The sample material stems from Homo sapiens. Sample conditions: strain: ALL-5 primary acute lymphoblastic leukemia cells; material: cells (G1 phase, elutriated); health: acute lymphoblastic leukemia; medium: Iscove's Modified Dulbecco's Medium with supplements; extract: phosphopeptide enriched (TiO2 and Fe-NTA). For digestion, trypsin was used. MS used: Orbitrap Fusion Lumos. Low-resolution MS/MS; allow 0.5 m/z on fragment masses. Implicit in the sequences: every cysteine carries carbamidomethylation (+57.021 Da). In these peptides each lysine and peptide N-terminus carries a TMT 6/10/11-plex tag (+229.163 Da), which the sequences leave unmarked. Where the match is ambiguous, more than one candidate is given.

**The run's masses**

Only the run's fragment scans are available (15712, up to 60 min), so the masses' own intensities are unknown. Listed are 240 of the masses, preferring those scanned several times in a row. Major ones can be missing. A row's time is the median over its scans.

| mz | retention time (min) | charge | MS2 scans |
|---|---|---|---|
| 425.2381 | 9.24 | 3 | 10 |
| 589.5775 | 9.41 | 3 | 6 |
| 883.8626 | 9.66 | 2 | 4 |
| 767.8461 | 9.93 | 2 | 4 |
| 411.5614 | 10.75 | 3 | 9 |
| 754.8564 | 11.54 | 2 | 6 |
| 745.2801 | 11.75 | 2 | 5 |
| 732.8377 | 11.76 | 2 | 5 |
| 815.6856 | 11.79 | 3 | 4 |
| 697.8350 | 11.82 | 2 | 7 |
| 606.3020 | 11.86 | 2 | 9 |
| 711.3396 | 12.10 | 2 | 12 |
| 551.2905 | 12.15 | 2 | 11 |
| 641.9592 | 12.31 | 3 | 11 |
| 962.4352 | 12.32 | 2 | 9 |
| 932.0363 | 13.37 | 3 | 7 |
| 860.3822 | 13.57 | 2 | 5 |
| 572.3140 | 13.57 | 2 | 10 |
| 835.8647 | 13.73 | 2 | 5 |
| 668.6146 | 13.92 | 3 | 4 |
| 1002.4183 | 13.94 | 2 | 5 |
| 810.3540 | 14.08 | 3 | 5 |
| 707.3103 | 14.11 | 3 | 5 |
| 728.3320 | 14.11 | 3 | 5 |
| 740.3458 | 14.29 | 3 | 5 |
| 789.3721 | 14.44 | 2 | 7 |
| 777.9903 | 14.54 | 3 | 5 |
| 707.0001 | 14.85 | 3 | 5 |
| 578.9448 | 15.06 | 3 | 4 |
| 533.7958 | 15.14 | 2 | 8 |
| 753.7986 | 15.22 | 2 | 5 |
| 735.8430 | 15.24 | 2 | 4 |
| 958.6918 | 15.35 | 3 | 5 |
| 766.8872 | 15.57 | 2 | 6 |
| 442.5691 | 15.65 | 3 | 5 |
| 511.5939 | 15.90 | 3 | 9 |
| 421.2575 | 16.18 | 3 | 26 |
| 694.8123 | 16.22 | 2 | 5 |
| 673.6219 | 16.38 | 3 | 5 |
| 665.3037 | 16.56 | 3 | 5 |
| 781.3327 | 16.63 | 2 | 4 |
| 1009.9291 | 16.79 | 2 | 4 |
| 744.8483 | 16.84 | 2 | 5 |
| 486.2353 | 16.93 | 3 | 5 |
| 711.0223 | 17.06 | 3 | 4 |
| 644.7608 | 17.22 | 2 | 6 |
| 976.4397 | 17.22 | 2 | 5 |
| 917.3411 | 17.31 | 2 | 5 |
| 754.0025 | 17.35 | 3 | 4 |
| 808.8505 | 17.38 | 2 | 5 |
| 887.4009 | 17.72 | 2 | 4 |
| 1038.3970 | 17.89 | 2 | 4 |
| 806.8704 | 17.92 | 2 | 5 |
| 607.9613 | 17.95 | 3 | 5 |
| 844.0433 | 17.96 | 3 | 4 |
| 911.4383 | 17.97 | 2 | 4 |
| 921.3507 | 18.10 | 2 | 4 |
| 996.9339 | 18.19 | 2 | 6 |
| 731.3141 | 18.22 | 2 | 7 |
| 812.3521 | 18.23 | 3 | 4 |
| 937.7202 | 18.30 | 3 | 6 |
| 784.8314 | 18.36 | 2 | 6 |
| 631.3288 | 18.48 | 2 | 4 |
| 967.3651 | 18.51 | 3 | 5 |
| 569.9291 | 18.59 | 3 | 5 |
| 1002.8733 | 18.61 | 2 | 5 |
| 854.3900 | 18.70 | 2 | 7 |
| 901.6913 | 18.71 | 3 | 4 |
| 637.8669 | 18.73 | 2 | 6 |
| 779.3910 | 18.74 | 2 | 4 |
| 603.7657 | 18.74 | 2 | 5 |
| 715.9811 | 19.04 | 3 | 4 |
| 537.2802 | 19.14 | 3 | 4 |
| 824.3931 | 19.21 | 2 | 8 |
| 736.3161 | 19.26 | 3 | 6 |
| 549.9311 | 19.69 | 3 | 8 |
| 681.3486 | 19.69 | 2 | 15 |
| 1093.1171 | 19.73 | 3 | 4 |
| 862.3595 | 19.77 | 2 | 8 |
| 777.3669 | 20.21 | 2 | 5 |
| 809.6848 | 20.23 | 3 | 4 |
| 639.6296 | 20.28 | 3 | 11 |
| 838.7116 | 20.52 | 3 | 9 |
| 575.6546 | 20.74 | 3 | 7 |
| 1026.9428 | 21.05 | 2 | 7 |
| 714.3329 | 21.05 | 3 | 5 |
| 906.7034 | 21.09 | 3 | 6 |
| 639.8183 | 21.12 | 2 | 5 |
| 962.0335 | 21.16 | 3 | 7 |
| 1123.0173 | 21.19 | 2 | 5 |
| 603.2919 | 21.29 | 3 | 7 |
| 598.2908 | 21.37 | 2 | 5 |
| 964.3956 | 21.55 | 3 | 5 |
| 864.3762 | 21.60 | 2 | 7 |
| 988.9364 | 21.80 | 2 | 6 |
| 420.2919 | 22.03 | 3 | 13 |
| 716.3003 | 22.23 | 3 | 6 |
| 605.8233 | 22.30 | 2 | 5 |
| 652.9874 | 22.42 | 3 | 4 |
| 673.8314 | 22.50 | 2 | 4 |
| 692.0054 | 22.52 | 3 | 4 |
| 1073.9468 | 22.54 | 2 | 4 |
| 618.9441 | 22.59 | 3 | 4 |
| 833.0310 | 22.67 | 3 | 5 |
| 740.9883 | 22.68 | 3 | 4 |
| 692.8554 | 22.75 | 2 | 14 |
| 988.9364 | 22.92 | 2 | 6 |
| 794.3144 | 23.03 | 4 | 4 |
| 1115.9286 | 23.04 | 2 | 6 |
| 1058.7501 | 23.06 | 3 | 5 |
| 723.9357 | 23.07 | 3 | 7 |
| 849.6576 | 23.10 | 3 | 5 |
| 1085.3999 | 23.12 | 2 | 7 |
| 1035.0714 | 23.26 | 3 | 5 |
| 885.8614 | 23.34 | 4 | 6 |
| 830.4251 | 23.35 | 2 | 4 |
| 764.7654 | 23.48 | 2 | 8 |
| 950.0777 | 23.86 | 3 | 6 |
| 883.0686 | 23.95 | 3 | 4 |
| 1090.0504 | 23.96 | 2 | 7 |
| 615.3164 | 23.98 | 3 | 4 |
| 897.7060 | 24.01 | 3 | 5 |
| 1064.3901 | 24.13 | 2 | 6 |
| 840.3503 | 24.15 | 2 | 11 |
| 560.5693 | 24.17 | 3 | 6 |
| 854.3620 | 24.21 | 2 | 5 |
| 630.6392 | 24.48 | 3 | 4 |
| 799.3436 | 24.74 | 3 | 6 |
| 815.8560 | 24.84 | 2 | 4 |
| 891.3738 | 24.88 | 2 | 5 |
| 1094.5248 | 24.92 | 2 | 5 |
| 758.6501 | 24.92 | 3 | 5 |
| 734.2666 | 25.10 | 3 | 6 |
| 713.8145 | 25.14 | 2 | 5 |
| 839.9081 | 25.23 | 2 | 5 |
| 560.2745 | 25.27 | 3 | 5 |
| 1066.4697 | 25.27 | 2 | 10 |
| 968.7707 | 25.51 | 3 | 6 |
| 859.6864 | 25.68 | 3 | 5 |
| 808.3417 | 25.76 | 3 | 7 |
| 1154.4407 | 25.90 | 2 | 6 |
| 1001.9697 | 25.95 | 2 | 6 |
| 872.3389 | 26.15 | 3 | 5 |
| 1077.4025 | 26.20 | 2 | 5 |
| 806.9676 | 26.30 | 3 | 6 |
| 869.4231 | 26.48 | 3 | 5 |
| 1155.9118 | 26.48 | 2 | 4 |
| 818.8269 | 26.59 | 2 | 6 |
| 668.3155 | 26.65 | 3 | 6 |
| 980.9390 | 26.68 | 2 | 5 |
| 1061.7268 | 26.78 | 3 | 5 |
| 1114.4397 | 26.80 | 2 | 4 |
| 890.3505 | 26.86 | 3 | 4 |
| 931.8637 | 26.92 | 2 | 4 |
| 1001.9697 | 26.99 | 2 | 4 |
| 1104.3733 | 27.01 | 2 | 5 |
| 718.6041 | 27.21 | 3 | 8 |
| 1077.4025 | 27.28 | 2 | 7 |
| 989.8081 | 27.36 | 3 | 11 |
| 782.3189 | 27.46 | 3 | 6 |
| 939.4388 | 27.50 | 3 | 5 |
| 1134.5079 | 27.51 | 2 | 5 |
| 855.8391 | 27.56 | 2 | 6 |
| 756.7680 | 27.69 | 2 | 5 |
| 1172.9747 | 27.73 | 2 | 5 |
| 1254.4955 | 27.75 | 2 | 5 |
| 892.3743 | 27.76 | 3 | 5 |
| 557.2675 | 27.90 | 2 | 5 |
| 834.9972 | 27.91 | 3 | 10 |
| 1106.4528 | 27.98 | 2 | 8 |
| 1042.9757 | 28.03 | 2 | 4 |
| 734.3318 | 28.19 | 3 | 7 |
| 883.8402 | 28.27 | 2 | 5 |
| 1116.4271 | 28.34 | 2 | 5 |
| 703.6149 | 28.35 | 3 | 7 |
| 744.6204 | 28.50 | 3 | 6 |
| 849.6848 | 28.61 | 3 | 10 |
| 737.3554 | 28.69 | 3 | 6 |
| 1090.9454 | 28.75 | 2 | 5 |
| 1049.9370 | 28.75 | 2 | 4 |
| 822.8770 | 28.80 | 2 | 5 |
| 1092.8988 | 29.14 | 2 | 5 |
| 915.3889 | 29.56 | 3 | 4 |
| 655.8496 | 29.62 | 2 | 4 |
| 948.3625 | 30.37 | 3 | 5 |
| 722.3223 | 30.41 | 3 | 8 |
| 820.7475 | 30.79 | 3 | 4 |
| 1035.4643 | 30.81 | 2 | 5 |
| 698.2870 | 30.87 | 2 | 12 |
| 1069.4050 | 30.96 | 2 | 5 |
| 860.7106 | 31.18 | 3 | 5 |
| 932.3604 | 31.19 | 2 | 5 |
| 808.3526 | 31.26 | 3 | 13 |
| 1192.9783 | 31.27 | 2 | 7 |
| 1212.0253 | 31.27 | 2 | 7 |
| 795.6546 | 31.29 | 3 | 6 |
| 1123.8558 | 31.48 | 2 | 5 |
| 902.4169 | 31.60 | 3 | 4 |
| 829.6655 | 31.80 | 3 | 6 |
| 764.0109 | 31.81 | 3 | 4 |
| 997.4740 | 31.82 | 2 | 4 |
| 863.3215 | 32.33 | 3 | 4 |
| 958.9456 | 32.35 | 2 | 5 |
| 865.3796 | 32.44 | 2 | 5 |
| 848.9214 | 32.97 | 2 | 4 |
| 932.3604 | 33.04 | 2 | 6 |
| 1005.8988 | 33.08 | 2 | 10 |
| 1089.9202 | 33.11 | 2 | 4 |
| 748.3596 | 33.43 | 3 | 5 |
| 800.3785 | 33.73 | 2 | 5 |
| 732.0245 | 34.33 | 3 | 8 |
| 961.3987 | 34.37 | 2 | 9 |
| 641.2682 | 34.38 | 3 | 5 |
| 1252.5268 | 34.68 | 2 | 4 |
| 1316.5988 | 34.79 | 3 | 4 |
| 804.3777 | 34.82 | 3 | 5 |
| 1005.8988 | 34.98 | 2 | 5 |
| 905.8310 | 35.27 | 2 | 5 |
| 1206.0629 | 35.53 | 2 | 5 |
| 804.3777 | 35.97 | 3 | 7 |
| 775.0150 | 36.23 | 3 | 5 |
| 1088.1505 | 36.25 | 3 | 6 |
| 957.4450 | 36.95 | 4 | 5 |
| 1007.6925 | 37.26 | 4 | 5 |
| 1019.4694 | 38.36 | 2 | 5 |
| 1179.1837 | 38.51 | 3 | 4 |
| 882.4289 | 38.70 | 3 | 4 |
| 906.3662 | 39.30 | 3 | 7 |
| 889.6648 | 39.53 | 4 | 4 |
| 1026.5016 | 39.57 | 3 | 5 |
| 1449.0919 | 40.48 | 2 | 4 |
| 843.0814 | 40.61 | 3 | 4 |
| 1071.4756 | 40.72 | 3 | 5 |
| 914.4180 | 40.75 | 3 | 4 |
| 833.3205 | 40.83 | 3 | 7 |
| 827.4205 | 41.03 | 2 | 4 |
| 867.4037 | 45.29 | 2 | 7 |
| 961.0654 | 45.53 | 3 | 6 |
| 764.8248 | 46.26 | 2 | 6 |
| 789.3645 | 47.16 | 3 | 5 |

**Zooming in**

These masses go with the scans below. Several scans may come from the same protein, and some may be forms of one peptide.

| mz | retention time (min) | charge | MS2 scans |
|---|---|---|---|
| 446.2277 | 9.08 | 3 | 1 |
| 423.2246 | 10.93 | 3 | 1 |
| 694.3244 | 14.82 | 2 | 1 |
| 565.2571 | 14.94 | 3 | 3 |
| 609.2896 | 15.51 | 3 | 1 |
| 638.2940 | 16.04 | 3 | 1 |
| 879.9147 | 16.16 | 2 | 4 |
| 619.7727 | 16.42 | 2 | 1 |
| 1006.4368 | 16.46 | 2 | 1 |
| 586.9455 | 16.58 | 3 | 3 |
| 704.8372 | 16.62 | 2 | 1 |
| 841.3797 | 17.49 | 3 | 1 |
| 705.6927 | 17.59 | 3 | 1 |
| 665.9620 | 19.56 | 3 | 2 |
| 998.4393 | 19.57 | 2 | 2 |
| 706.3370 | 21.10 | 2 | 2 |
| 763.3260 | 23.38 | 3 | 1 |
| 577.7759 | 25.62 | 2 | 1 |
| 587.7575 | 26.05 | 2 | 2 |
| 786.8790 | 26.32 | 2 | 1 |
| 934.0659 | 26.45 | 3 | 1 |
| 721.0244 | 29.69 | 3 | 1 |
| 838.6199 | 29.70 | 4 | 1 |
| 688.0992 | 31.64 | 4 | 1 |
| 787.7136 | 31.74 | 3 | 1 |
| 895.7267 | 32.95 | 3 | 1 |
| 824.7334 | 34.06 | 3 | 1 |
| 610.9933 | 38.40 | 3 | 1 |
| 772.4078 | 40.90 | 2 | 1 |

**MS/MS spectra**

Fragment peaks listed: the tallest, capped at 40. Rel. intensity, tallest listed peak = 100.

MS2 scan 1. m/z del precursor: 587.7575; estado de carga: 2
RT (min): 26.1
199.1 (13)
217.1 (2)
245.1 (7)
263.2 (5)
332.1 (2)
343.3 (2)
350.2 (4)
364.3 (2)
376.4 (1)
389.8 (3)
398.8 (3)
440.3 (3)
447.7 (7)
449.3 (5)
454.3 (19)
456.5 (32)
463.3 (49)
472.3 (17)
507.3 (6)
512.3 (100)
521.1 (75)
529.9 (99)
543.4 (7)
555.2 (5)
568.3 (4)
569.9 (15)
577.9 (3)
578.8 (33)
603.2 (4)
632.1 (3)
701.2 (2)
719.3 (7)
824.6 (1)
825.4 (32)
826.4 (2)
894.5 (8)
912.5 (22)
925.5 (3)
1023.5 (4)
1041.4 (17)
Fragment matches: 263.2 y2 +ED | 350.2 y3 +S | 632.1 y5 +S(ph)D | 719.3 y6 +S | 343.3 b1 +L | 456.5 b2 +I | 543.4 b3 +S | 825.4 b5 +S(ph)D | 912.5 b6 +S | 1041.4 b7 +E | 245.1 y2-H2O | 332.1 y3-H2O | 701.2 y6-H2O | 894.5 b6-H2O | 1023.5 b7-H2O | 578.8 parent-H2O 2+ | 826.4 b5 13C
Rank 1: LISS(ph)DSED
Confidence: 95%
From: Telomeric repeat-binding factor 1 (TERF1, P54274)

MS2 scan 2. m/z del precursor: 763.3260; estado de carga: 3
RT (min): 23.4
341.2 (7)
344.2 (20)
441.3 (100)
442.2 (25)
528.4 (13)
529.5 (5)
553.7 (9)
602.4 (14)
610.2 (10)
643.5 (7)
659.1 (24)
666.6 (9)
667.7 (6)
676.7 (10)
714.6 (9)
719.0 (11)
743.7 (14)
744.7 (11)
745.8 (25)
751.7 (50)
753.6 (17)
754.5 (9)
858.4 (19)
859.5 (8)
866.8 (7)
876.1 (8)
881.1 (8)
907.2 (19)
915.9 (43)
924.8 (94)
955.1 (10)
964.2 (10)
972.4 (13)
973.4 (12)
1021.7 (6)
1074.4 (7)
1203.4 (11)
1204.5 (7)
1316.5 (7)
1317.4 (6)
Fragment matches: 528.4 y4 | 972.4 y9 | 1316.5 b10 | 751.7 b12 2+ +VS | 344.2 y3-NH3 | 610.2 b10-H3PO4 2+ | 915.9 b16-H3PO4 2+ | 659.1 b10 2+ or b11-H3PO4 2+ | 881.1 b15 2+ or y17-H2O 2+ | 529.5 y4 13C | 1317.4 b10 13C
Rank 1: S(ph)LPAAM(ox)AT(ph)PAVSGSNS(ph)VSR
Confidence: 20%
Next best: S(ph)LPAAM(ox)AT(ph)PAVSGSNSVS(ph)R (confidence 15%); S(ph)LPAAM(ox)AT(ph)PAVS(ph)GSNSVSR (confidence 10%); S(ph)LPAAM(ox)AT(ph)PAVSGS(ph)NSVSR (confidence 10%)
The fragments leave the site open.
From: Protein Bop (RTL10, Q7L3V2), if the peptide is right

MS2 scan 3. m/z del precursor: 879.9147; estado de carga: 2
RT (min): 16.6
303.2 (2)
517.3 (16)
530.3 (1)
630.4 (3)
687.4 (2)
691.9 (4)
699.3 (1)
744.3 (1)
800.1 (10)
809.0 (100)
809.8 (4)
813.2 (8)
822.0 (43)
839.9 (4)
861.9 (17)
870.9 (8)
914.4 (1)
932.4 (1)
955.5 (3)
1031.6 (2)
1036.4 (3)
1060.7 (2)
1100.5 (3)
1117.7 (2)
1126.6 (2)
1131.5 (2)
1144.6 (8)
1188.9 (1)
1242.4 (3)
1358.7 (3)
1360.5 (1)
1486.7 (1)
Fragment matches: 303.2 y2 +QR | 699.3 y6 | 1242.4 y12 | 517.3 b3 +ATD | 630.4 b4 +L | 687.4 b5 +G | 1060.7 b9 | 1131.5 b10 +A | 530.3 y5-H3PO4 | 1031.6 y11-H3PO4 | 1144.6 y12-H3PO4 | 1358.7 b13-H3PO4 | 1486.7 b14-H3PO4 | 870.9 parent-H2O 2+
Rank 1: ATDLGGTSQAGTS(ph)QR
Confidence: 80%
Next best: ATDLGGTSQAGT(ph)SQR (confidence 20%)
The fragments leave the site open.
From: Zinc finger CCCH-type antiviral protein 1 (ZC3HAV1, Q7Z2W4)

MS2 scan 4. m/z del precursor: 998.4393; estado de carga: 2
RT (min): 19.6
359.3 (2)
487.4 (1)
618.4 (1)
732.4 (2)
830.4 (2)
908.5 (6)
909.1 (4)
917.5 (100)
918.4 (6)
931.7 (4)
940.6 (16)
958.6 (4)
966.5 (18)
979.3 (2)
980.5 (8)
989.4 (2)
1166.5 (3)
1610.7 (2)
Fragment matches: 830.4 y8 | 359.3 b1 +E | 487.4 b2 +Q | 618.4 b3 +M | 966.5 b6 +M(ox)NS | 1166.5 b8 +SI | 732.4 y8-H3PO4 | 1610.7 b14-H3PO4
Rank 1: EQMM(ox)NSSIS(ph)SGSGSLR
Confidence: 25%
Next best: EQMM(ox)NSSISSGSGS(ph)LR (confidence 20%); EQMM(ox)NSSISSGS(ph)GSLR (confidence 20%); EQMM(ox)NSSISS(ph)GSGSLR (confidence 20%)
The fragments leave the site open.
From: Disks large homolog 1 (DLG1, Q12959)

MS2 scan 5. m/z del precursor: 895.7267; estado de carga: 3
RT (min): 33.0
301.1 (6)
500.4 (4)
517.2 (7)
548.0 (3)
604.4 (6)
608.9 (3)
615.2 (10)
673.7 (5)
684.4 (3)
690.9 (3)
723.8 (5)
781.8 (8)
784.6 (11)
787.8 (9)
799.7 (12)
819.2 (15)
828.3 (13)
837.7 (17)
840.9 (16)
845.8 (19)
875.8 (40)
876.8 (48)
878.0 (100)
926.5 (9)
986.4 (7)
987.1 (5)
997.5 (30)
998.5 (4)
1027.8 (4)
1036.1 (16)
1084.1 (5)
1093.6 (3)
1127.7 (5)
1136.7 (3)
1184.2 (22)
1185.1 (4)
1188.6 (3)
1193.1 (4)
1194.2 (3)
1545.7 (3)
Fragment matches: 301.1 y2 +S(ph)D | 615.2 y5 +NSI | 926.5 b6 | 997.5 b7 +A | 548.0 b8 2+ +P | 604.4 b9 2+ +L | 840.9 b14 2+ | 1036.1 b17 2+ +QYV | 1136.7 b19 2+ +NS | 1193.1 b20 2+ +I | 517.2 y5-H3PO4 | 1084.1 b18-H2O 2+ | 1127.7 b19-H2O 2+ | 1184.2 b20-H2O 2+ | 998.5 b7 13C
Rank 1: DTYSTEAPLGEGTEQYVNSIS(ph)D
Confidence: 85%
Next best: DTYSTEAPLGEGTEQYVNS(ph)ISD (confidence 5%)
The fragments leave the site open.
From: Sentrin-specific protease 6 (SENP6, Q9GZR1)

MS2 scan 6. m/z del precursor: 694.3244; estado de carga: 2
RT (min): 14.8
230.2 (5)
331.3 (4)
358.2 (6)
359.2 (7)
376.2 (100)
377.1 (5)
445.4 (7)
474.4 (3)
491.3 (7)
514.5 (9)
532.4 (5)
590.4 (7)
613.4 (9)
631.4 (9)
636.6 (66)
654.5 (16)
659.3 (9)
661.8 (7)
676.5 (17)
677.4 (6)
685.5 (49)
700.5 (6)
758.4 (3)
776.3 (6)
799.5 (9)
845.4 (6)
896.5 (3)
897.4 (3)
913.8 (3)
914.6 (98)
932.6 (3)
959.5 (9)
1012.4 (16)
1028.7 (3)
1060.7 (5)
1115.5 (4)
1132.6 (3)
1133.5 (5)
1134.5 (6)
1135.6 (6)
Fragment matches: 376.2 y4 | 491.3 y5 +D | 590.4 y6 +V | 331.3 b1 +T | 445.4 b2 +N | 532.4 b3 +S | 631.4 b4 +V | 897.4 b6 +S(ph)V | 1012.4 b7 +D | 358.2 y4-H2O | 359.2 y4-NH3 | 659.3 y7-H3PO4 | 758.4 y8-H3PO4 | 845.4 y9-H3PO4 | 959.5 y10-H3PO4 | 613.4 b4-H2O | 700.5 b5-H3PO4 | 799.5 b6-H3PO4 | 914.6 b7-H3PO4 | 1028.7 b9-H3PO4 | 1115.5 b10-H3PO4 | 685.5 parent-H2O 2+ | 377.1 y4 13C
Rank 1: TNSVS(ph)VDGGSR
Confidence: 60%
Next best: TNS(ph)VSVDGGSR (confidence 35%)
The fragments leave the site open.
From: Arf-GAP with SH3 domain, ANK repeat and PH domain-containing protein 2 (ASAP2, O43150)

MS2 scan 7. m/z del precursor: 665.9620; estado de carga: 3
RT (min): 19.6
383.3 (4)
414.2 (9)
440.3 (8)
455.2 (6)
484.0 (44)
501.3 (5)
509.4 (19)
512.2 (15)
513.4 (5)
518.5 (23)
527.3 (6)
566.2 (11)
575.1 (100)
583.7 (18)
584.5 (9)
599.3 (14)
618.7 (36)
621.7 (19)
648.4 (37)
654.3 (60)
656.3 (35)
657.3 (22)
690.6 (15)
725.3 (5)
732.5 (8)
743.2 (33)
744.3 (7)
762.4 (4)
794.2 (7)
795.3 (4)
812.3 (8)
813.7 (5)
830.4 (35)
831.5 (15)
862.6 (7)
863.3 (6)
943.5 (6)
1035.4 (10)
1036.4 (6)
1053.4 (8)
Fragment matches: 455.2 y3 +S(ph)LR | 512.2 y4 +G | 599.3 y5 +S | 656.3 y6 +G | 743.2 y7 +S | 830.4 y8 +S | 943.5 y9 +I | 440.3 b5 2+ | 484.0 b6 2+ +S | 1053.4 b7 +S | 583.7 b8 2+ +I | 414.2 y4-H3PO4 | 501.3 y5-H3PO4 | 725.3 y7-H2O | 812.3 y8-H2O | 1035.4 b7-H2O | 575.1 b8-H2O 2+ | 762.4 b13-H2O 2+ | 862.6 b15-H3PO4 2+ | 513.4 y4 13C | 744.3 y7 13C | 831.5 y8 13C
Rank 1: EQMM(ox)NSSISSGSGS(ph)LR
Confidence: 55%
Next best: EQM(ox)MNSSISSGSGS(ph)LR (confidence 35%); EQMM(ox)NSSISSGS(ph)GSLR (confidence 5%)
The fragments leave the site open.
From: Disks large homolog 1 (DLG1, Q12959)

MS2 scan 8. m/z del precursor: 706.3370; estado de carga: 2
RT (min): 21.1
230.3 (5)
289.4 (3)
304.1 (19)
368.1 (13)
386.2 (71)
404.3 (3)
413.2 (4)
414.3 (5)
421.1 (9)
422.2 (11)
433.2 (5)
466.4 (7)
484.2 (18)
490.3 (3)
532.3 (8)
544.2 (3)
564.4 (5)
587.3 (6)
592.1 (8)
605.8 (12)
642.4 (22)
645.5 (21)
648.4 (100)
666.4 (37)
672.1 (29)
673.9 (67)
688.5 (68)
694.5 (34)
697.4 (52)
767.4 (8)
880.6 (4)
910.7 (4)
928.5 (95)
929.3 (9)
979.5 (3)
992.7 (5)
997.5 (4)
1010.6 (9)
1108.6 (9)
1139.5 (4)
Fragment matches: 304.1 y2 +ER | 433.2 y3 +E | 532.3 y4 +V | 645.5 y5 +I | 928.5 y8 +PGE | 484.2 b2 +SS(ph) | 767.4 b5 +PGE | 880.6 b6 +I | 979.5 b7 +V | 1108.6 b8 +E | 997.5 y9-H3PO4 | 386.2 b2-H3PO4 | 466.4 b2-H2O | 1010.6 b8-H3PO4 | 289.4 a1 | 697.4 parent-H2O 2+ | 929.3 y8 13C
Rank 1: SS(ph)PGEIVEER
Confidence: 85%
Next best: S(ph)SPGEIVEER (confidence 15%)
The fragments leave the site open.
From: NEDD4-binding protein 2 (N4BP2, Q86UW6)

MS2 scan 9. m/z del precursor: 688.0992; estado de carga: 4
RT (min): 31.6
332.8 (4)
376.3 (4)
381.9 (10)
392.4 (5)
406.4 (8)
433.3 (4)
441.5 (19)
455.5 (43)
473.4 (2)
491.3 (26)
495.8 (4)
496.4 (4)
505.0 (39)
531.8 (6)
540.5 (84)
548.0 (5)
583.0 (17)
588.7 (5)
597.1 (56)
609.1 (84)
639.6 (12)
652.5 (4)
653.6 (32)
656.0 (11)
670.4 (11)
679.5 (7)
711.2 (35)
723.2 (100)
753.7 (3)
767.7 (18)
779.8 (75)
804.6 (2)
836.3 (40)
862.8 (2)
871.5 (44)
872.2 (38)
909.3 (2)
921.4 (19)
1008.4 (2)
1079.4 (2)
Fragment matches: 376.3 y1 +K | 804.6 y4 +HQY | 609.1 y8 2+ | 723.2 y10 2+ +DL | 779.8 y11 2+ +L | 836.3 y12 2+ +I | 871.5 y13 2+ +A | 921.4 y14 2+ +V | 381.9 b4 2+ | 909.3 b5 +F | 455.5 b5 2+ | 1008.4 b6 +V | 505.0 b6 2+ | 1079.4 b7 +A | 540.5 b7 2+ | 597.1 b8 2+ +I | 653.6 b9 2+ +L | 711.2 b10 2+ +D | 767.7 b11 2+ +L | 332.8 b4-H3PO4 2+ | 406.4 b5-H3PO4 2+ | 491.3 b7-H3PO4 2+ | 548.0 b8-H3PO4 2+
Rank 1: S(ph)HNNFVAILDLPEGEHQYK
Confidence: 99%
From: 5'-AMP-activated protein kinase subunit beta-1 (PRKAB1, Q9Y478)

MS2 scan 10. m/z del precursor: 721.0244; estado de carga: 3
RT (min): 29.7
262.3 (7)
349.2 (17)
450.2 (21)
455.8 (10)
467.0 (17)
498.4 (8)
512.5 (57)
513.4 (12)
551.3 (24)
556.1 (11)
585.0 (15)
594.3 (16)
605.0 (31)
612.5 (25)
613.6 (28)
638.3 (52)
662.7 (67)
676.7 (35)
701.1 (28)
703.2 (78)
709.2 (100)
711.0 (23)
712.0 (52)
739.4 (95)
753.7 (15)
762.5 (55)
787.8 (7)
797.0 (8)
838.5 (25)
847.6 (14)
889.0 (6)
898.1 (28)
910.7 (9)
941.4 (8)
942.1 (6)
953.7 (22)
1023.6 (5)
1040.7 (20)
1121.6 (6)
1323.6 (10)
Fragment matches: 262.3 y2 +SR | 349.2 y3 +S | 450.2 y4 +T | 551.3 y5 +T | 638.3 y6 +S | 739.4 y7 +T | 838.5 y8 +V | 1040.7 y10 +SD | 612.5 b4 | 1121.6 b8 | 605.0 b9 2+ +S | 1323.6 b10 +D | 662.7 b10 2+ | 712.0 b11 2+ +V | 762.5 b12 2+ +T | 910.7 b7-H3PO4 | 455.8 b7-H3PO4 2+ | 1023.6 b8-H3PO4 | 556.1 b9-H3PO4 2+ | 613.6 b10-H3PO4 2+ | 703.2 b11-H2O 2+ | 753.7 b12-H2O 2+ | 797.0 b13-H2O 2+ | 847.6 b14-H2O 2+ | 898.1 b15-H2O 2+ | 941.4 b16-H2O 2+
Rank 1: VALVNDS(ph)LSDVTSTTSSR
Confidence: 98%
From: Zinc finger CCCH-type antiviral protein 1 (ZC3HAV1, Q7Z2W4)

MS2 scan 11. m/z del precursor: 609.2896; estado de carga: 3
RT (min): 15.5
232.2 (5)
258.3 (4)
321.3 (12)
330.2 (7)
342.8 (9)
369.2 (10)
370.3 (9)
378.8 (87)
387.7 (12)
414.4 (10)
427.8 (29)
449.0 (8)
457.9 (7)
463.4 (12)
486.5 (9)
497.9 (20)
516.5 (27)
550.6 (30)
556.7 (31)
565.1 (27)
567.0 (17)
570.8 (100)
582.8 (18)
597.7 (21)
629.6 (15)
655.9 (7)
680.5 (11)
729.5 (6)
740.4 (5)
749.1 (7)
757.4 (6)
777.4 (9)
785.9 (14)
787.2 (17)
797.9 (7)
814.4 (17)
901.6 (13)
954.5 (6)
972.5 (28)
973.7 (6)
Fragment matches: 232.2 y2 +GR | 369.2 y3 +H | 757.4 y6 +QLF | 814.4 y7 +G | 901.6 y8 +S | 972.5 y9 +A | 258.3 b2 2+ +ER | 427.8 b5 2+ +GS(ph)D | 463.4 b6 2+ +A | 655.9 b10 2+ | 729.5 b11 2+ +F | 797.9 b12 2+ +H | 740.4 y6-NH3 | 954.5 y9-H2O | 321.3 b4-H3PO4 2+ | 378.8 b5-H3PO4 2+ | 414.4 b6-H3PO4 2+ | 457.9 b7-H3PO4 2+ | 497.9 b7-H2O 2+ | 486.5 b8-H3PO4 2+ | 550.6 b9-H3PO4 2+ | 680.5 b11-H3PO4 2+ | 749.1 b12-H3PO4 2+ | 777.4 b13-H3PO4 2+ | 973.7 y9 13C
Rank 1: ERGS(ph)DASGQLFHGR
Confidence: 99%
From: 1-phosphatidylinositol 4,5-bisphosphate phosphodiesterase gamma-1 (PLCG1, P19174)

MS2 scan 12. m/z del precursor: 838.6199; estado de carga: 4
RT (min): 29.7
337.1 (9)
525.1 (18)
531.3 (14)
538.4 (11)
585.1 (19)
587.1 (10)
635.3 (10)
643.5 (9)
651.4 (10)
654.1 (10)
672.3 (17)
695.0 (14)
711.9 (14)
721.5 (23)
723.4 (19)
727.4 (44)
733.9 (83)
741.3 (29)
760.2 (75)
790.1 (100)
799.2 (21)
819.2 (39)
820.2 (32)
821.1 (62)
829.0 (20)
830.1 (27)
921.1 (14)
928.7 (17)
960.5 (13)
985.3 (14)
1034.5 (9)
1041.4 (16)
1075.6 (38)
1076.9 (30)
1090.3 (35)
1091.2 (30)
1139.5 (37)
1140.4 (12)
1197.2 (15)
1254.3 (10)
Fragment matches: 921.1 y14 2+ | 531.3 b3 +TSL | 960.5 b7 | 1075.6 b8 +D | 538.4 b8 2+ | 643.5 b10 2+ +PI | 928.7 y15-H3PO4 2+ | 1041.4 y17-H3PO4 2+ | 727.4 y17 3+ or y18-H3PO4 3+ | 1090.3 y17 2+ or y18-H3PO4 2+
Rank 1: TSLSDLNDPIILS(ph)S(ph)DDDDDNDRTNRR
Confidence: 30%
Next best: TSLSDLNDPIILSS(ph)DDDDDNDRT(ph)NRR (confidence 30%); TSLSDLNDPIILS(ph)SDDDDDNDRT(ph)NRR (confidence 25%)
The fragments leave the site open.
From: Sentrin-specific protease 6 (SENP6, Q9GZR1)

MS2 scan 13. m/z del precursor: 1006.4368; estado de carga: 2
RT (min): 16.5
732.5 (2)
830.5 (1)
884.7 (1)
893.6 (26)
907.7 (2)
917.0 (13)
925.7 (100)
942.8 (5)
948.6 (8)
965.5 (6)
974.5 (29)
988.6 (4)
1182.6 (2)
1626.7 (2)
Fragment matches: 1182.6 b8 | 732.5 y8-H3PO4 | 965.5 b6-NH3 | 1626.7 b14-H3PO4
Rank 1: EQM(ox)M(ox)NSSIS(ph)SGSGSLR
Confidence: 15%
Next best: EQM(ox)M(ox)NSSISSGSGS(ph)LR (confidence 15%); EQM(ox)M(ox)NSSISSGS(ph)GSLR (confidence 15%); EQM(ox)M(ox)NSSISS(ph)GSGSLR (confidence 15%)
The fragments leave the site open.
From: Disks large homolog 1 (DLG1, Q12959), if the peptide is right

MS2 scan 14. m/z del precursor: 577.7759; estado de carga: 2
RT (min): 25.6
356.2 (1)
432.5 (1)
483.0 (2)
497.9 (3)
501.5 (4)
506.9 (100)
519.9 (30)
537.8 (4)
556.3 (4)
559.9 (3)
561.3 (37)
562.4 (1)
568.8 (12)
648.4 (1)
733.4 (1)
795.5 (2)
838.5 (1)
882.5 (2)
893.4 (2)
Fragment matches: 556.3 y4 | 893.4 b5 | 501.5 b3-H3PO4 | 648.4 b4-H3PO4 | 795.5 b5-H3PO4 | 882.5 b6-H3PO4 | 568.8 parent-H2O 2+
Rank 1: TTS(ph)FFSR
Confidence: 80%
From: FERM domain-containing protein 8 (FRMD8, Q9BZ67), if the peptide is right

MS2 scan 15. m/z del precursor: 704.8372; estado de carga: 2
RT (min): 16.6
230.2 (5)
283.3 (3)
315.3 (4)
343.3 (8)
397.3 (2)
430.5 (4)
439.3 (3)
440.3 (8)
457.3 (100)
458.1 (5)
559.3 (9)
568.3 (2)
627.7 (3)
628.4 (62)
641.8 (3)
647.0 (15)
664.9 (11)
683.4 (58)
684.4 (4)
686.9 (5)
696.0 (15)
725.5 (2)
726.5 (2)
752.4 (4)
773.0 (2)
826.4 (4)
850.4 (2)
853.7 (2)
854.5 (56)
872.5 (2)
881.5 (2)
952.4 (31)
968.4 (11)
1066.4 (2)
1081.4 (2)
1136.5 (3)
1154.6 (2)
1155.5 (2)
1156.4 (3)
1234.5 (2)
Fragment matches: 457.3 y4 | 683.4 y6 +PE | 850.4 y7 +S(ph) | 1066.4 y9 +SE | 343.3 b1 +I | 430.5 b2 +S | 559.3 b3 +E | 726.5 b4 +S(ph) | 952.4 b6 +PE | 1234.5 b9 +PGQ | 439.3 y4-H2O | 440.3 y4-NH3 | 568.3 y5-H2O | 752.4 y7-H3PO4 | 881.5 y8-H3PO4 | 968.4 y9-H3PO4 | 628.4 b4-H3PO4 | 725.5 b5-H3PO4 | 854.5 b6-H3PO4 | 1136.5 b9-H3PO4 | 315.3 a1 | 696.0 parent-H2O 2+ | 458.1 y4 13C | 684.4 y6 13C
Rank 1: ISES(ph)PEPGQR
Confidence: 99%
From: Transcription regulator protein BACH1 (BACH1, O14867)

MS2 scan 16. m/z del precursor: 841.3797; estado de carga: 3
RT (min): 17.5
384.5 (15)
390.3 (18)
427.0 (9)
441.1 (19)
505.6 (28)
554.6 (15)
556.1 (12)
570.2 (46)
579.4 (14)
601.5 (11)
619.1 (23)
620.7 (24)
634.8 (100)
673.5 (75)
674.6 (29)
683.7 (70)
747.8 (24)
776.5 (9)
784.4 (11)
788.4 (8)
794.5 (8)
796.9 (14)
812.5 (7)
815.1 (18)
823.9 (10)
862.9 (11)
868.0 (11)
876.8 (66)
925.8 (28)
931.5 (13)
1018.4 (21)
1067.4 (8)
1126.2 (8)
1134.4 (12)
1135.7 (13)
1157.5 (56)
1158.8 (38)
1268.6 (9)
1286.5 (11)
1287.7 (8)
Fragment matches: 390.3 y4 | 673.5 y7 +PGE | 931.5 y9 +EE | 1157.5 y11 +PE | 579.4 y11 2+ | 1286.5 y12 +E | 601.5 b3 +SQR | 554.6 b7 2+ | 619.1 b8 2+ +E | 683.7 b9 2+ +E | 925.8 b13 2+ | 1067.4 b16 2+ +PGE | 784.4 y8-H2O | 384.5 b5-H3PO4 2+ | 441.1 b6-H3PO4 2+ | 505.6 b7-H3PO4 2+ | 570.2 b8-H3PO4 2+ | 634.8 b9-H3PO4 2+ | 747.8 b11-H3PO4 2+ | 876.8 b13-H3PO4 2+ | 1018.4 b16-H3PO4 2+ | 674.6 y7 13C | 1287.7 y12 13C
Rank 1: SQRPS(ph)LEEEPEEEPGEGGTR
Confidence: 70%
Next best: S(ph)QRPSLEEEPEEEPGEGGTR (confidence 20%)
The fragments leave the site open.
From: Protein phosphatase 1 regulatory subunit 3E (PPP1R3E, Q9H7J1)

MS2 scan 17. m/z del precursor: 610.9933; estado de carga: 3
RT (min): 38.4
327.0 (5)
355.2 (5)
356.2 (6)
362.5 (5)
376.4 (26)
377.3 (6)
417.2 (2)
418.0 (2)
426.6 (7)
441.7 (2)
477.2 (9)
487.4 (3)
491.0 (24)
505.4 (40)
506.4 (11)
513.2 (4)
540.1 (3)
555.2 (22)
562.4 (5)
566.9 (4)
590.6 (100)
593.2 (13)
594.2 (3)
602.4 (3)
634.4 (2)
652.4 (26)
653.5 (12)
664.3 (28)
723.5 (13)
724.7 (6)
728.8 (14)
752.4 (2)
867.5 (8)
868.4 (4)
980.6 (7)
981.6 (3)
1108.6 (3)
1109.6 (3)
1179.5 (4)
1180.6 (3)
Fragment matches: 376.4 y1 +K | 505.4 y2 +E | 652.4 y3 +F | 723.5 y4 +A | 362.5 y4 2+ | 426.6 y5 2+ +Q | 752.4 b4 | 867.5 b5 +D | 980.6 b6 +I | 491.0 b6 2+ | 1108.6 b7 +Q | 555.2 b7 2+ | 1179.5 b8 +A | 590.6 b8 2+ | 664.3 b9 2+ +F | 728.8 b10 2+ +E | 487.4 y2-H2O | 634.4 y3-H2O | 377.3 y1 13C | 506.4 y2 13C | 653.5 y3 13C | 724.7 y4 13C | 868.4 b5 13C | 981.6 b6 13C | 1109.6 b7 13C
Rank 1: IS(ph)LEDIQAFEK
Confidence: 99%
From: DnaJ homolog subfamily C member 9 (DNAJC9, Q8WXX5)

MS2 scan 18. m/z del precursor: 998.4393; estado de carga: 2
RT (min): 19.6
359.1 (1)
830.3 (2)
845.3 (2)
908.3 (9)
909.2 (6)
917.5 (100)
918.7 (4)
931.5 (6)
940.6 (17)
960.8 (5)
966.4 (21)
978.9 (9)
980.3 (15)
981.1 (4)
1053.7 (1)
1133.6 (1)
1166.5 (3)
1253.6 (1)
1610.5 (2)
Fragment matches: 830.3 y8 | 359.1 b1 +E | 966.4 b6 | 1166.5 b8 +SI | 1253.6 b9 +S | 845.3 y9-H3PO4 | 1133.6 y12-H3PO4
Rank 1: EQMM(ox)NSSISSGSGS(ph)LR
Confidence: 25%
Next best: EQMM(ox)NSSISSGS(ph)GSLR (confidence 25%); EQMM(ox)NSSISS(ph)GSGSLR (confidence 20%); EQM(ox)MNSSISSGSGS(ph)LR (confidence 20%)
The fragments leave the site open.
From: Disks large homolog 1 (DLG1, Q12959)

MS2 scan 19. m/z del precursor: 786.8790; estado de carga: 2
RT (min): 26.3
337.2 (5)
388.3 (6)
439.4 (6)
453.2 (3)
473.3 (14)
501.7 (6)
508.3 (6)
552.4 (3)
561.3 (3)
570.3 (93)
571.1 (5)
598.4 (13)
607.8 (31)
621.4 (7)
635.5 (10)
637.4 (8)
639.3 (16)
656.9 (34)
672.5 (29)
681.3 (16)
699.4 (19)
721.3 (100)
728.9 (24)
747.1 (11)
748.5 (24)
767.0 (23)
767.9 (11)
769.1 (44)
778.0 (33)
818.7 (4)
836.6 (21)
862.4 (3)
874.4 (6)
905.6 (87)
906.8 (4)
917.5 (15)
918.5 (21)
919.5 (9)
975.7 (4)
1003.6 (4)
Fragment matches: 473.3 y4 | 570.3 y5 +P | 874.4 y7 +HS(ph) | 388.3 b2 +AS | 598.4 b4 +PL | 699.4 b5 +T | 836.6 b6 +H | 1003.6 b7 +S(ph) | 656.9 b10 2+ +PPD | 721.3 b11 2+ +E | 552.4 y5-H2O | 639.3 y6-H3PO4 | 439.4 y8-H3PO4 2+ | 681.3 b5-H2O | 905.6 b7-H3PO4 | 453.2 b7-H3PO4 2+ | 607.8 b10-H3PO4 2+ | 672.5 b11-H3PO4 2+ | 778.0 parent-H2O 2+ | 571.1 y5 13C
Rank 1: ASPLTHS(ph)PPDEL
Confidence: 99%
From: Protein canopy homolog 3 (CNPY3, Q9BT09)

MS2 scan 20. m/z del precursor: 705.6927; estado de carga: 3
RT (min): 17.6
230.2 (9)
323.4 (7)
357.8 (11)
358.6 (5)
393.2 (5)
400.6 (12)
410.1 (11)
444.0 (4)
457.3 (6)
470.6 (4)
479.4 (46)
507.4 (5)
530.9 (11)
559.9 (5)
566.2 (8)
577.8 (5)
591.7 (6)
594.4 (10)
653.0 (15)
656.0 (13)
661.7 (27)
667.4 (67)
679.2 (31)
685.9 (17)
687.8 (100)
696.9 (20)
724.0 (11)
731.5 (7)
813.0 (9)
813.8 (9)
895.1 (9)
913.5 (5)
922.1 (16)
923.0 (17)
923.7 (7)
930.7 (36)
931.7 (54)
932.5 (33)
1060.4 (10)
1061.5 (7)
Fragment matches: 323.4 y3 2+ +IKR | 393.2 b1 +Y | 507.4 b2 +N | 594.4 b3 +S | 731.5 b4 +H | 410.1 b5 2+ +S | 931.7 b6 +L | 1060.4 b7 +E | 530.9 b7 2+ | 923.7 y5-H2O | 913.5 b6-H2O | 922.1 b12-H3PO4 2+ | 479.4 a2 | 932.5 b6 13C | 1061.5 b7 13C
Rank 1: YNSHSLENES(ph)IKR
Confidence: 85%
Next best: YNSHS(ph)LENESIKR (confidence 10%)
The fragments leave the site open.
From: Myotubularin (MTM1, Q13496)

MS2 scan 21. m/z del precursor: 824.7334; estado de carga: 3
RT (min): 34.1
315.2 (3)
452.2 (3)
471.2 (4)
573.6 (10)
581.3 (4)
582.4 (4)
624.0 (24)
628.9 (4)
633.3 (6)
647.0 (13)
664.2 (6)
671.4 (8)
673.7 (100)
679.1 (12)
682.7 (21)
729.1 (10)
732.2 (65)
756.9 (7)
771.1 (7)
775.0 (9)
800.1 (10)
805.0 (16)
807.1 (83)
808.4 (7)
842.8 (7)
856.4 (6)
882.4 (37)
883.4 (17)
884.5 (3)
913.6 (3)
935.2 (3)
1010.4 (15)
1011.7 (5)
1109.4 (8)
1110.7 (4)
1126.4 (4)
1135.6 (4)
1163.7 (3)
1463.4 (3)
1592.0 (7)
Fragment matches: 882.4 y8 | 1010.4 y9 +Q | 1109.4 y10 +V | 471.2 b2 +QL | 671.4 b4 +SL | 856.4 b6 +GQ | 913.6 b7 +G | 1163.7 b9 +SY | 682.7 b11 2+ +TV | 732.2 b12 2+ +V | 315.2 y3-H2O | 624.0 b10-H2O 2+ | 673.7 b11-H2O 2+ | 883.4 y8 13C
Rank 1: QLSLGQGSYTVVQPGDS(ph)LEQG
Confidence: 90%
From: FERM domain-containing protein 8 (FRMD8, Q9BZ67)

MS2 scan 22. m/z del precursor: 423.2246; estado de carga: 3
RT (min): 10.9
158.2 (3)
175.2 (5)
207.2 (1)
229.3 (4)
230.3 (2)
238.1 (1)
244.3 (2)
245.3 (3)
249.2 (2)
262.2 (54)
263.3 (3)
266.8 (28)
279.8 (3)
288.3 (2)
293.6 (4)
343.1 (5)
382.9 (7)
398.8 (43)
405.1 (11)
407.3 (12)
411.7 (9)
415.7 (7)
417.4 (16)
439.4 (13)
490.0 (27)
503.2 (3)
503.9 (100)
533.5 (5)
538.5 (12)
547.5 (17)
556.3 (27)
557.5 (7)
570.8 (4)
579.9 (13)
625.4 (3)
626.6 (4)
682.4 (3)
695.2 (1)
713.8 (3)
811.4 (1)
Fragment matches: 175.2 y1 +R | 262.2 y2 +S | 625.4 y5 +SFE | 682.4 y6 +G | 811.4 y7 +E | 229.3 b2 2+ +AR | 503.9 b7 2+ | 547.5 b8 2+ +S | 158.2 y1-NH3 | 244.3 y2-H2O | 245.3 y2-NH3 | 439.4 b6 2+ or b2-H2O | 538.5 y4 or b8-H2O 2+ | 417.4 parent-H2O 3+
Rank 1: AREGSFESR
Confidence: 99%
From: 1-phosphatidylinositol 4,5-bisphosphate phosphodiesterase gamma-1 (PLCG1, P19174)

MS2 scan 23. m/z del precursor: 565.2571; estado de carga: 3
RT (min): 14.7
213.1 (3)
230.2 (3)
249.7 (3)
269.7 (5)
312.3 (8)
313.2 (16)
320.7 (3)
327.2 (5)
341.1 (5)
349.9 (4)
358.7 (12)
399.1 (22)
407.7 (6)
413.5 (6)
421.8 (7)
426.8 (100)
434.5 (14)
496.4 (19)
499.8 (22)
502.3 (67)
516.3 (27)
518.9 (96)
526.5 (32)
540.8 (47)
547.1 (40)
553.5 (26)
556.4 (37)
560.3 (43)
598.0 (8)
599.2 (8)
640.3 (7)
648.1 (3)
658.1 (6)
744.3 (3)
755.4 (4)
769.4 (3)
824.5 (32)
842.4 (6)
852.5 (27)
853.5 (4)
Fragment matches: 312.3 y2 +HR | 399.1 y3 +S | 852.5 y7 | 426.8 y7 2+ | 518.9 y9 2+ +PS | 658.1 b3 +SCT(ph) | 842.4 b5 +PS | 744.3 b5-H3PO4 | 599.2 b9-H3PO4 2+ | 560.3 b3-H3PO4 or y10-H3PO4 2+ | 853.5 y7 13C
Rank 1: SCT(ph)PSPDQISHR
Confidence: 55%
Next best: S(ph)CTPSPDQISHR (confidence 40%)
The fragments leave the site open.
From: Zinc finger CCCH-type antiviral protein 1 (ZC3HAV1, Q7Z2W4)

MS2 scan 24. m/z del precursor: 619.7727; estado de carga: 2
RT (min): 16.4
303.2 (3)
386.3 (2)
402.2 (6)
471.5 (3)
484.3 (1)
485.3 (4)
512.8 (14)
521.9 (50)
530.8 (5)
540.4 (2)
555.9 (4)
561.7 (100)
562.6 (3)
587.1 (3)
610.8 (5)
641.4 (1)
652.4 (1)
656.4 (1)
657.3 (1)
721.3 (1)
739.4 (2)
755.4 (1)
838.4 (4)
Fragment matches: 303.2 y3 +GAR | 402.2 y4 +V | 484.3 b2 +SS(ph) | 657.3 y7-H3PO4 | 386.3 b2-H3PO4 | 485.3 b3-H3PO4 | 652.4 b4-H2O | 739.4 b5-H3PO4 | 838.4 b6-H3PO4 | 610.8 parent-H2O 2+
Rank 1: SS(ph)VSS(ph)VGAR
Confidence: 25%
Next best: S(ph)SVSS(ph)VGAR (confidence 20%); SS(ph)VS(ph)SVGAR (confidence 20%); S(ph)SVS(ph)SVGAR (confidence 15%)
The fragments leave the site open.
From: FERM domain-containing protein 8 (FRMD8, Q9BZ67) (or a close relative)

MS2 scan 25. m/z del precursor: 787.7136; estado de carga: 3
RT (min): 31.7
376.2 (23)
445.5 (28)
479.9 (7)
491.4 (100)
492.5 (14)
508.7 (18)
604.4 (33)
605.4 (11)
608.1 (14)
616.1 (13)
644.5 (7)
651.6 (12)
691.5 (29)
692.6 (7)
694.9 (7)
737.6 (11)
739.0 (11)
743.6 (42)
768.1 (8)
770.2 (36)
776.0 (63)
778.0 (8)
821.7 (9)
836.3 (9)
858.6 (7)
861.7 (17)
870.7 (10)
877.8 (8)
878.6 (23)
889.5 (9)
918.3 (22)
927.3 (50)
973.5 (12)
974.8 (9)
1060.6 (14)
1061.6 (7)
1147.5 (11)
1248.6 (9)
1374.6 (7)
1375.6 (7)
Fragment matches: 376.2 y1 +K | 491.4 y2 +D | 604.4 y3 +I | 691.5 y4 +S | 889.5 y6 +PT | 445.5 y6 2+ | 608.1 y9 2+ +TGS(ph) | 651.6 y10 2+ +S | 694.9 y11 2+ +S | 858.6 b5 | 1060.6 b7 +DS | 1147.5 b8 +S | 1248.6 b9 +T | 836.3 b13 2+ | 479.9 y7-H3PO4 2+ | 508.7 y8-H3PO4 2+ | 743.6 y12-H2O 2+ | 739.0 y13-H3PO4 2+ | 616.1 b9-H2O 2+ | 644.5 b10-H2O 2+ | 1374.6 b11-H3PO4 | 927.3 b15-H2O 2+ | 973.5 b6 or y16 2+ | 492.5 y2 13C | 605.4 y3 13C | 692.6 y4 13C | 1061.6 b7 13C | 1375.6 b11-H3PO4 13C
Rank 1: WLEEADSSTGS(ph)PTSIDK
Confidence: 90%
From: POU domain, class 3, transcription factor 3 (POU3F3, P20264) (or a close relative)

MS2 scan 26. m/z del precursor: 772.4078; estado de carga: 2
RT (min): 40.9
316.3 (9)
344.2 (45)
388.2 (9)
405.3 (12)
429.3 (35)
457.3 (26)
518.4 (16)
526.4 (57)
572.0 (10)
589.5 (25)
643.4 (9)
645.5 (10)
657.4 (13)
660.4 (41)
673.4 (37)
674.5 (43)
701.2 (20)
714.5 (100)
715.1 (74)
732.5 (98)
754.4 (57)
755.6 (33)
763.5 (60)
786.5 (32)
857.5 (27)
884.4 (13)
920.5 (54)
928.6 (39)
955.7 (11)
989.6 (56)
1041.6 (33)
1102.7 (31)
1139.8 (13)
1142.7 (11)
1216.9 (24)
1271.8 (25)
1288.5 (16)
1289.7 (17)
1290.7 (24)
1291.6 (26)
Fragment matches: 405.3 y3 +TER | 518.4 y4 +L | 589.5 y5 +A | 660.4 y6 +A | 920.5 y8 +FI | 344.2 b1 +N | 457.3 b2 +L | 884.4 b5 +S(ph)FI | 955.7 b6 +A | 388.2 y3-NH3 | 643.4 y6-NH3 | 989.6 y9-H3PO4 | 1102.7 y10-H3PO4 | 526.4 b3-H3PO4 | 673.4 b4-H3PO4 | 754.4 b4-NH3 | 786.5 b5-H3PO4 | 857.5 b6-H3PO4 | 928.6 b7-H3PO4 | 1041.6 b8-H3PO4 | 1142.7 b9-H3PO4 | 1271.8 b10-H3PO4 | 316.3 a1 | 429.3 a2 | 763.5 parent-H2O 2+
Rank 1: NLS(ph)FIAALTER
Confidence: 99%
From: Protein phosphatase 1 regulatory subunit 3E (PPP1R3E, Q9H7J1)

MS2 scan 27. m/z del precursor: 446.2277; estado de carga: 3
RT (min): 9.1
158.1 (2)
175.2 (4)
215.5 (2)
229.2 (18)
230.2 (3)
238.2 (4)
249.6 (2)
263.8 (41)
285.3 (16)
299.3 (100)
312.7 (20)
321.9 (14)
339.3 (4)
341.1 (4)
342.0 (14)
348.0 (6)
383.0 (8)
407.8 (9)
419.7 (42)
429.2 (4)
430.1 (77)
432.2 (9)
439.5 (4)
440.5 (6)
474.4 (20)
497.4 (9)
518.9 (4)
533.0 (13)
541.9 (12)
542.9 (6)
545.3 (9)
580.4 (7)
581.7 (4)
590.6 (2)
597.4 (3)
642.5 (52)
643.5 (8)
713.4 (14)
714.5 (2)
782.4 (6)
Fragment matches: 175.2 y1 +R | 474.4 y6 | 545.3 y7 +A | 642.5 y8 +P | 321.9 y8 2+ | 713.4 y9 +A | 518.9 y11 2+ +RS(ph) | 158.1 y1-NH3 | 285.3 y3-H2O | 782.4 y10-H3PO4 | 439.5 b2-H2O | 263.8 b3-H3PO4 2+ | 597.4 b4-H3PO4 | 299.3 b4-H3PO4 2+ | 348.0 b5-H3PO4 2+ | 497.4 b10-H3PO4 2+ | 533.0 b11-H3PO4 2+ | 643.5 y8 13C | 714.5 y9 13C
Rank 1: ARS(ph)APAGGGGAR
Confidence: 99%
From: Protein phosphatase 1 regulatory subunit 3E (PPP1R3E, Q9H7J1)

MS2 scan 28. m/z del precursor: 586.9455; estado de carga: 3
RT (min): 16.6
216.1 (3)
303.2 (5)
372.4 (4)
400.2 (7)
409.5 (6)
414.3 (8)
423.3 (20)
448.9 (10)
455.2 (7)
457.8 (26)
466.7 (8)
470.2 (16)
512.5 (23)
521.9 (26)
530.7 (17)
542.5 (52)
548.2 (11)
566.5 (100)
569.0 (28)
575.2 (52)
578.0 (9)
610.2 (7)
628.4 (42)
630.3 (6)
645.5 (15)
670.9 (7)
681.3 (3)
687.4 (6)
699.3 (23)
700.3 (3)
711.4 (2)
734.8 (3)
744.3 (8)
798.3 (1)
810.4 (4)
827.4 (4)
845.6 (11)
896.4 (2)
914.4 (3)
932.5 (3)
Fragment matches: 303.2 y2 +QR | 470.2 y3 +S(ph) | 628.4 y5 +GT | 699.3 y6 +A | 827.4 y7 +Q | 914.4 y8 +S | 687.4 b5 | 845.6 b7 +GT | 423.3 b7 2+ | 932.5 b8 +S | 466.7 b8 2+ | 530.7 b9 2+ +Q | 566.5 b10 2+ +A | 645.5 b12 2+ +GT | 372.4 y3-H3PO4 | 610.2 y5-H2O | 810.4 y7-NH3 | 896.4 y8-H2O | 448.9 y8-H2O 2+ | 521.9 b9-H2O 2+ | 457.8 y8 2+ or b8-H2O 2+ | 700.3 y6 13C
Rank 1: ATDLGGTSQAGTS(ph)QR
Confidence: 95%
From: Zinc finger CCCH-type antiviral protein 1 (ZC3HAV1, Q7Z2W4)

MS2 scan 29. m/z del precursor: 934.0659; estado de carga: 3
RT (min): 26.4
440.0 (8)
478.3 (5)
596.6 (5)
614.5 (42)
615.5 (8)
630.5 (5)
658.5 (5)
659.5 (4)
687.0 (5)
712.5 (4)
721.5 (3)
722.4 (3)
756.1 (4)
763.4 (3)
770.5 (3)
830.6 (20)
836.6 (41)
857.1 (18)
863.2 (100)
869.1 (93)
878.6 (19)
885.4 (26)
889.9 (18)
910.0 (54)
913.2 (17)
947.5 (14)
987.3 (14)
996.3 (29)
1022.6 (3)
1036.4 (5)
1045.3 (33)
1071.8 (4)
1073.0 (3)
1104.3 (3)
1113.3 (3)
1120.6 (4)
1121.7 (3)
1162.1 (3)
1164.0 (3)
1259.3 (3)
Fragment matches: no ion series assigned
Rank 1: no reliable match

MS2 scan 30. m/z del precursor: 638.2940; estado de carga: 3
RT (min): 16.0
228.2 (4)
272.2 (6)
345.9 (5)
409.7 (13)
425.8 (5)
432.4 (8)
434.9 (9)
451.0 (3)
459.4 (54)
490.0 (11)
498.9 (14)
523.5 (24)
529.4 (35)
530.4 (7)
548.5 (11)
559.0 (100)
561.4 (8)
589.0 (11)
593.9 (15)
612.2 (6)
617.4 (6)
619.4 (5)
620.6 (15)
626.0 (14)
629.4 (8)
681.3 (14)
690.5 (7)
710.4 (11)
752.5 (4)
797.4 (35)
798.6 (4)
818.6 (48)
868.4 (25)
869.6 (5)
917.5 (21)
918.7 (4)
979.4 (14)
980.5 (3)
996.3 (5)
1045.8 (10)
Fragment matches: 272.2 y2 +PR | 529.4 y4 +PC | 710.4 y5 +T(ph) | 797.4 y6 +S | 868.4 y7 +A | 434.9 y7 2+ | 498.9 y8 2+ +Q | 548.5 y9 2+ +V | 561.4 b3 +TTE | 690.5 b4 +E | 818.6 b5 +Q | 917.5 b6 +V | 459.4 b6 2+ | 523.5 b7 2+ +Q | 559.0 b8 2+ +A | 425.8 y7-H2O 2+ | 490.0 y8-H2O 2+ | 530.4 y4 13C | 869.6 y7 13C | 918.7 b6 13C
Rank 1: TTEEQVQAST(ph)PCPR
Confidence: 90%
Next best: TTEEQVQAS(ph)TPCPR (confidence 5%)
The fragments leave the site open.
From: Ribosome biogenesis protein BOP1 (BOP1, Q14137)

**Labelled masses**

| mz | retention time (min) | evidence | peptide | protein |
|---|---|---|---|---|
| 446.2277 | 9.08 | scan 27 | ARS(ph)APAGGGGAR | PPP1R3E |
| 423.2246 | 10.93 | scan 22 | AREGSFESR | PLCG1 |
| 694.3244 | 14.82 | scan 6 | TNSVS(ph)VDGGSR (site uncertain) | ASAP2 |
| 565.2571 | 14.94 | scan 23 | SCT(ph)PSPDQISHR (site uncertain) | ZC3HAV1 |
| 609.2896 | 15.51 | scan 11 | ERGS(ph)DASGQLFHGR | PLCG1 |
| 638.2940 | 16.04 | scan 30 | TTEEQVQAST(ph)PCPR (site uncertain) | BOP1 |
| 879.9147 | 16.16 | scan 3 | ATDLGGTSQAGTS(ph)QR (site uncertain) | ZC3HAV1 |
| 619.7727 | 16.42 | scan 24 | SS(ph)VSS(ph)VGAR (site uncertain) | FRMD8 (or a close relative) |
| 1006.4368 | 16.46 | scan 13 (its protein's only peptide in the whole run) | EQM(ox)M(ox)NSSIS(ph)SGSGSLR (only a guess) | DLG1, if the peptide is right (rests on one peptide) |
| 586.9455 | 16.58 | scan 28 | ATDLGGTSQAGTS(ph)QR | ZC3HAV1 |
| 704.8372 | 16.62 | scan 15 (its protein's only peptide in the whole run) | ISES(ph)PEPGQR | BACH1 (rests on one peptide) |
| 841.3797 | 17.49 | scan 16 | SQRPS(ph)LEEEPEEEPGEGGTR (site uncertain) | PPP1R3E |
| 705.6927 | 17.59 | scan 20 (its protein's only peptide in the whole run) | YNSHSLENES(ph)IKR (site uncertain) | MTM1 (rests on one peptide) |
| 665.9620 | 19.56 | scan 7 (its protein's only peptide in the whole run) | EQMM(ox)NSSISSGSGS(ph)LR (site uncertain) | DLG1 (rests on one peptide) |
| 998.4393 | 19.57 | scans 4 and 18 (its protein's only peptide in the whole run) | EQMM(ox)NSSIS(ph)SGSGSLR (site uncertain) | DLG1 (rests on one peptide) |
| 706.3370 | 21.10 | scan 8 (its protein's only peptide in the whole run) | SS(ph)PGEIVEER (site uncertain) | N4BP2 (rests on one peptide) |
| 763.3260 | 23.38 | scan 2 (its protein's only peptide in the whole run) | S(ph)LPAAM(ox)AT(ph)PAVSGSNS(ph)VSR (only a guess) | RTL10, if the peptide is right (rests on one peptide) |
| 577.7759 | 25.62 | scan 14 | TTS(ph)FFSR (uncertain) | FRMD8, if the peptide is right |
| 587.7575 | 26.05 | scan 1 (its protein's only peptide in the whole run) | LISS(ph)DSED | TERF1 (rests on one peptide) |
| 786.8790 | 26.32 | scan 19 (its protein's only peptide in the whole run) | ASPLTHS(ph)PPDEL | CNPY3 (rests on one peptide) |
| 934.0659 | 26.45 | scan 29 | not assigned | - |
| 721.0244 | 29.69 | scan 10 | VALVNDS(ph)LSDVTSTTSSR | ZC3HAV1 |
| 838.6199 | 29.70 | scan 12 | TSLSDLNDPIILS(ph)S(ph)DDDDDNDRTNRR (site uncertain) | SENP6 |
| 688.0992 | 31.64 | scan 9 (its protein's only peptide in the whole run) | S(ph)HNNFVAILDLPEGEHQYK | PRKAB1 (rests on one peptide) |
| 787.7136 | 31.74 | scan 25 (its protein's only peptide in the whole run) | WLEEADSSTGS(ph)PTSIDK | POU3F3 (or a close relative) (rests on one peptide) |
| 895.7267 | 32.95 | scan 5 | DTYSTEAPLGEGTEQYVNSIS(ph)D (site uncertain) | SENP6 |
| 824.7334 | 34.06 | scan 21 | QLSLGQGSYTVVQPGDS(ph)LEQG | FRMD8 |
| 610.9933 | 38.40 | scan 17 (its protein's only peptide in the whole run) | IS(ph)LEDIQAFEK | DNAJC9 (rests on one peptide) |
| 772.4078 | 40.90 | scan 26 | NLS(ph)FIAALTER | PPP1R3E |

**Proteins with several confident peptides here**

- Scans 3, 10, 23 and 28: 3 peptides of Zinc finger CCCH-type antiviral protein 1 (ZC3HAV1, Q7Z2W4). These scans cover residues 271-282, 315-329 and 486-503 of its 902 residues.
- Scans 5 and 12: 2 peptides of Sentrin-specific protease 6 (SENP6, Q9GZR1). These scans cover residues 323-348 and 1091-1112 of its 1112 residues.
- Scans 11 and 22: 2 peptides of 1-phosphatidylinositol 4,5-bisphosphate phosphodiesterase gamma-1 (PLCG1, P19174). These scans cover residues 1230-1252 of its 1290 residues.
- Scans 16, 26 and 27: 3 peptides of Protein phosphatase 1 regulatory subunit 3E (PPP1R3E, Q9H7J1). These scans cover residues 14-24, 29-48 and 64-75 of its 279 residues.
- Scans 21 and 24: 2 peptides of FERM domain-containing protein 8 (FRMD8, Q9BZ67). These scans cover residues 20-28 and 444-464 of its 464 residues. 1 of the peptides could also come from a close relative. Scan 14 may belong here too.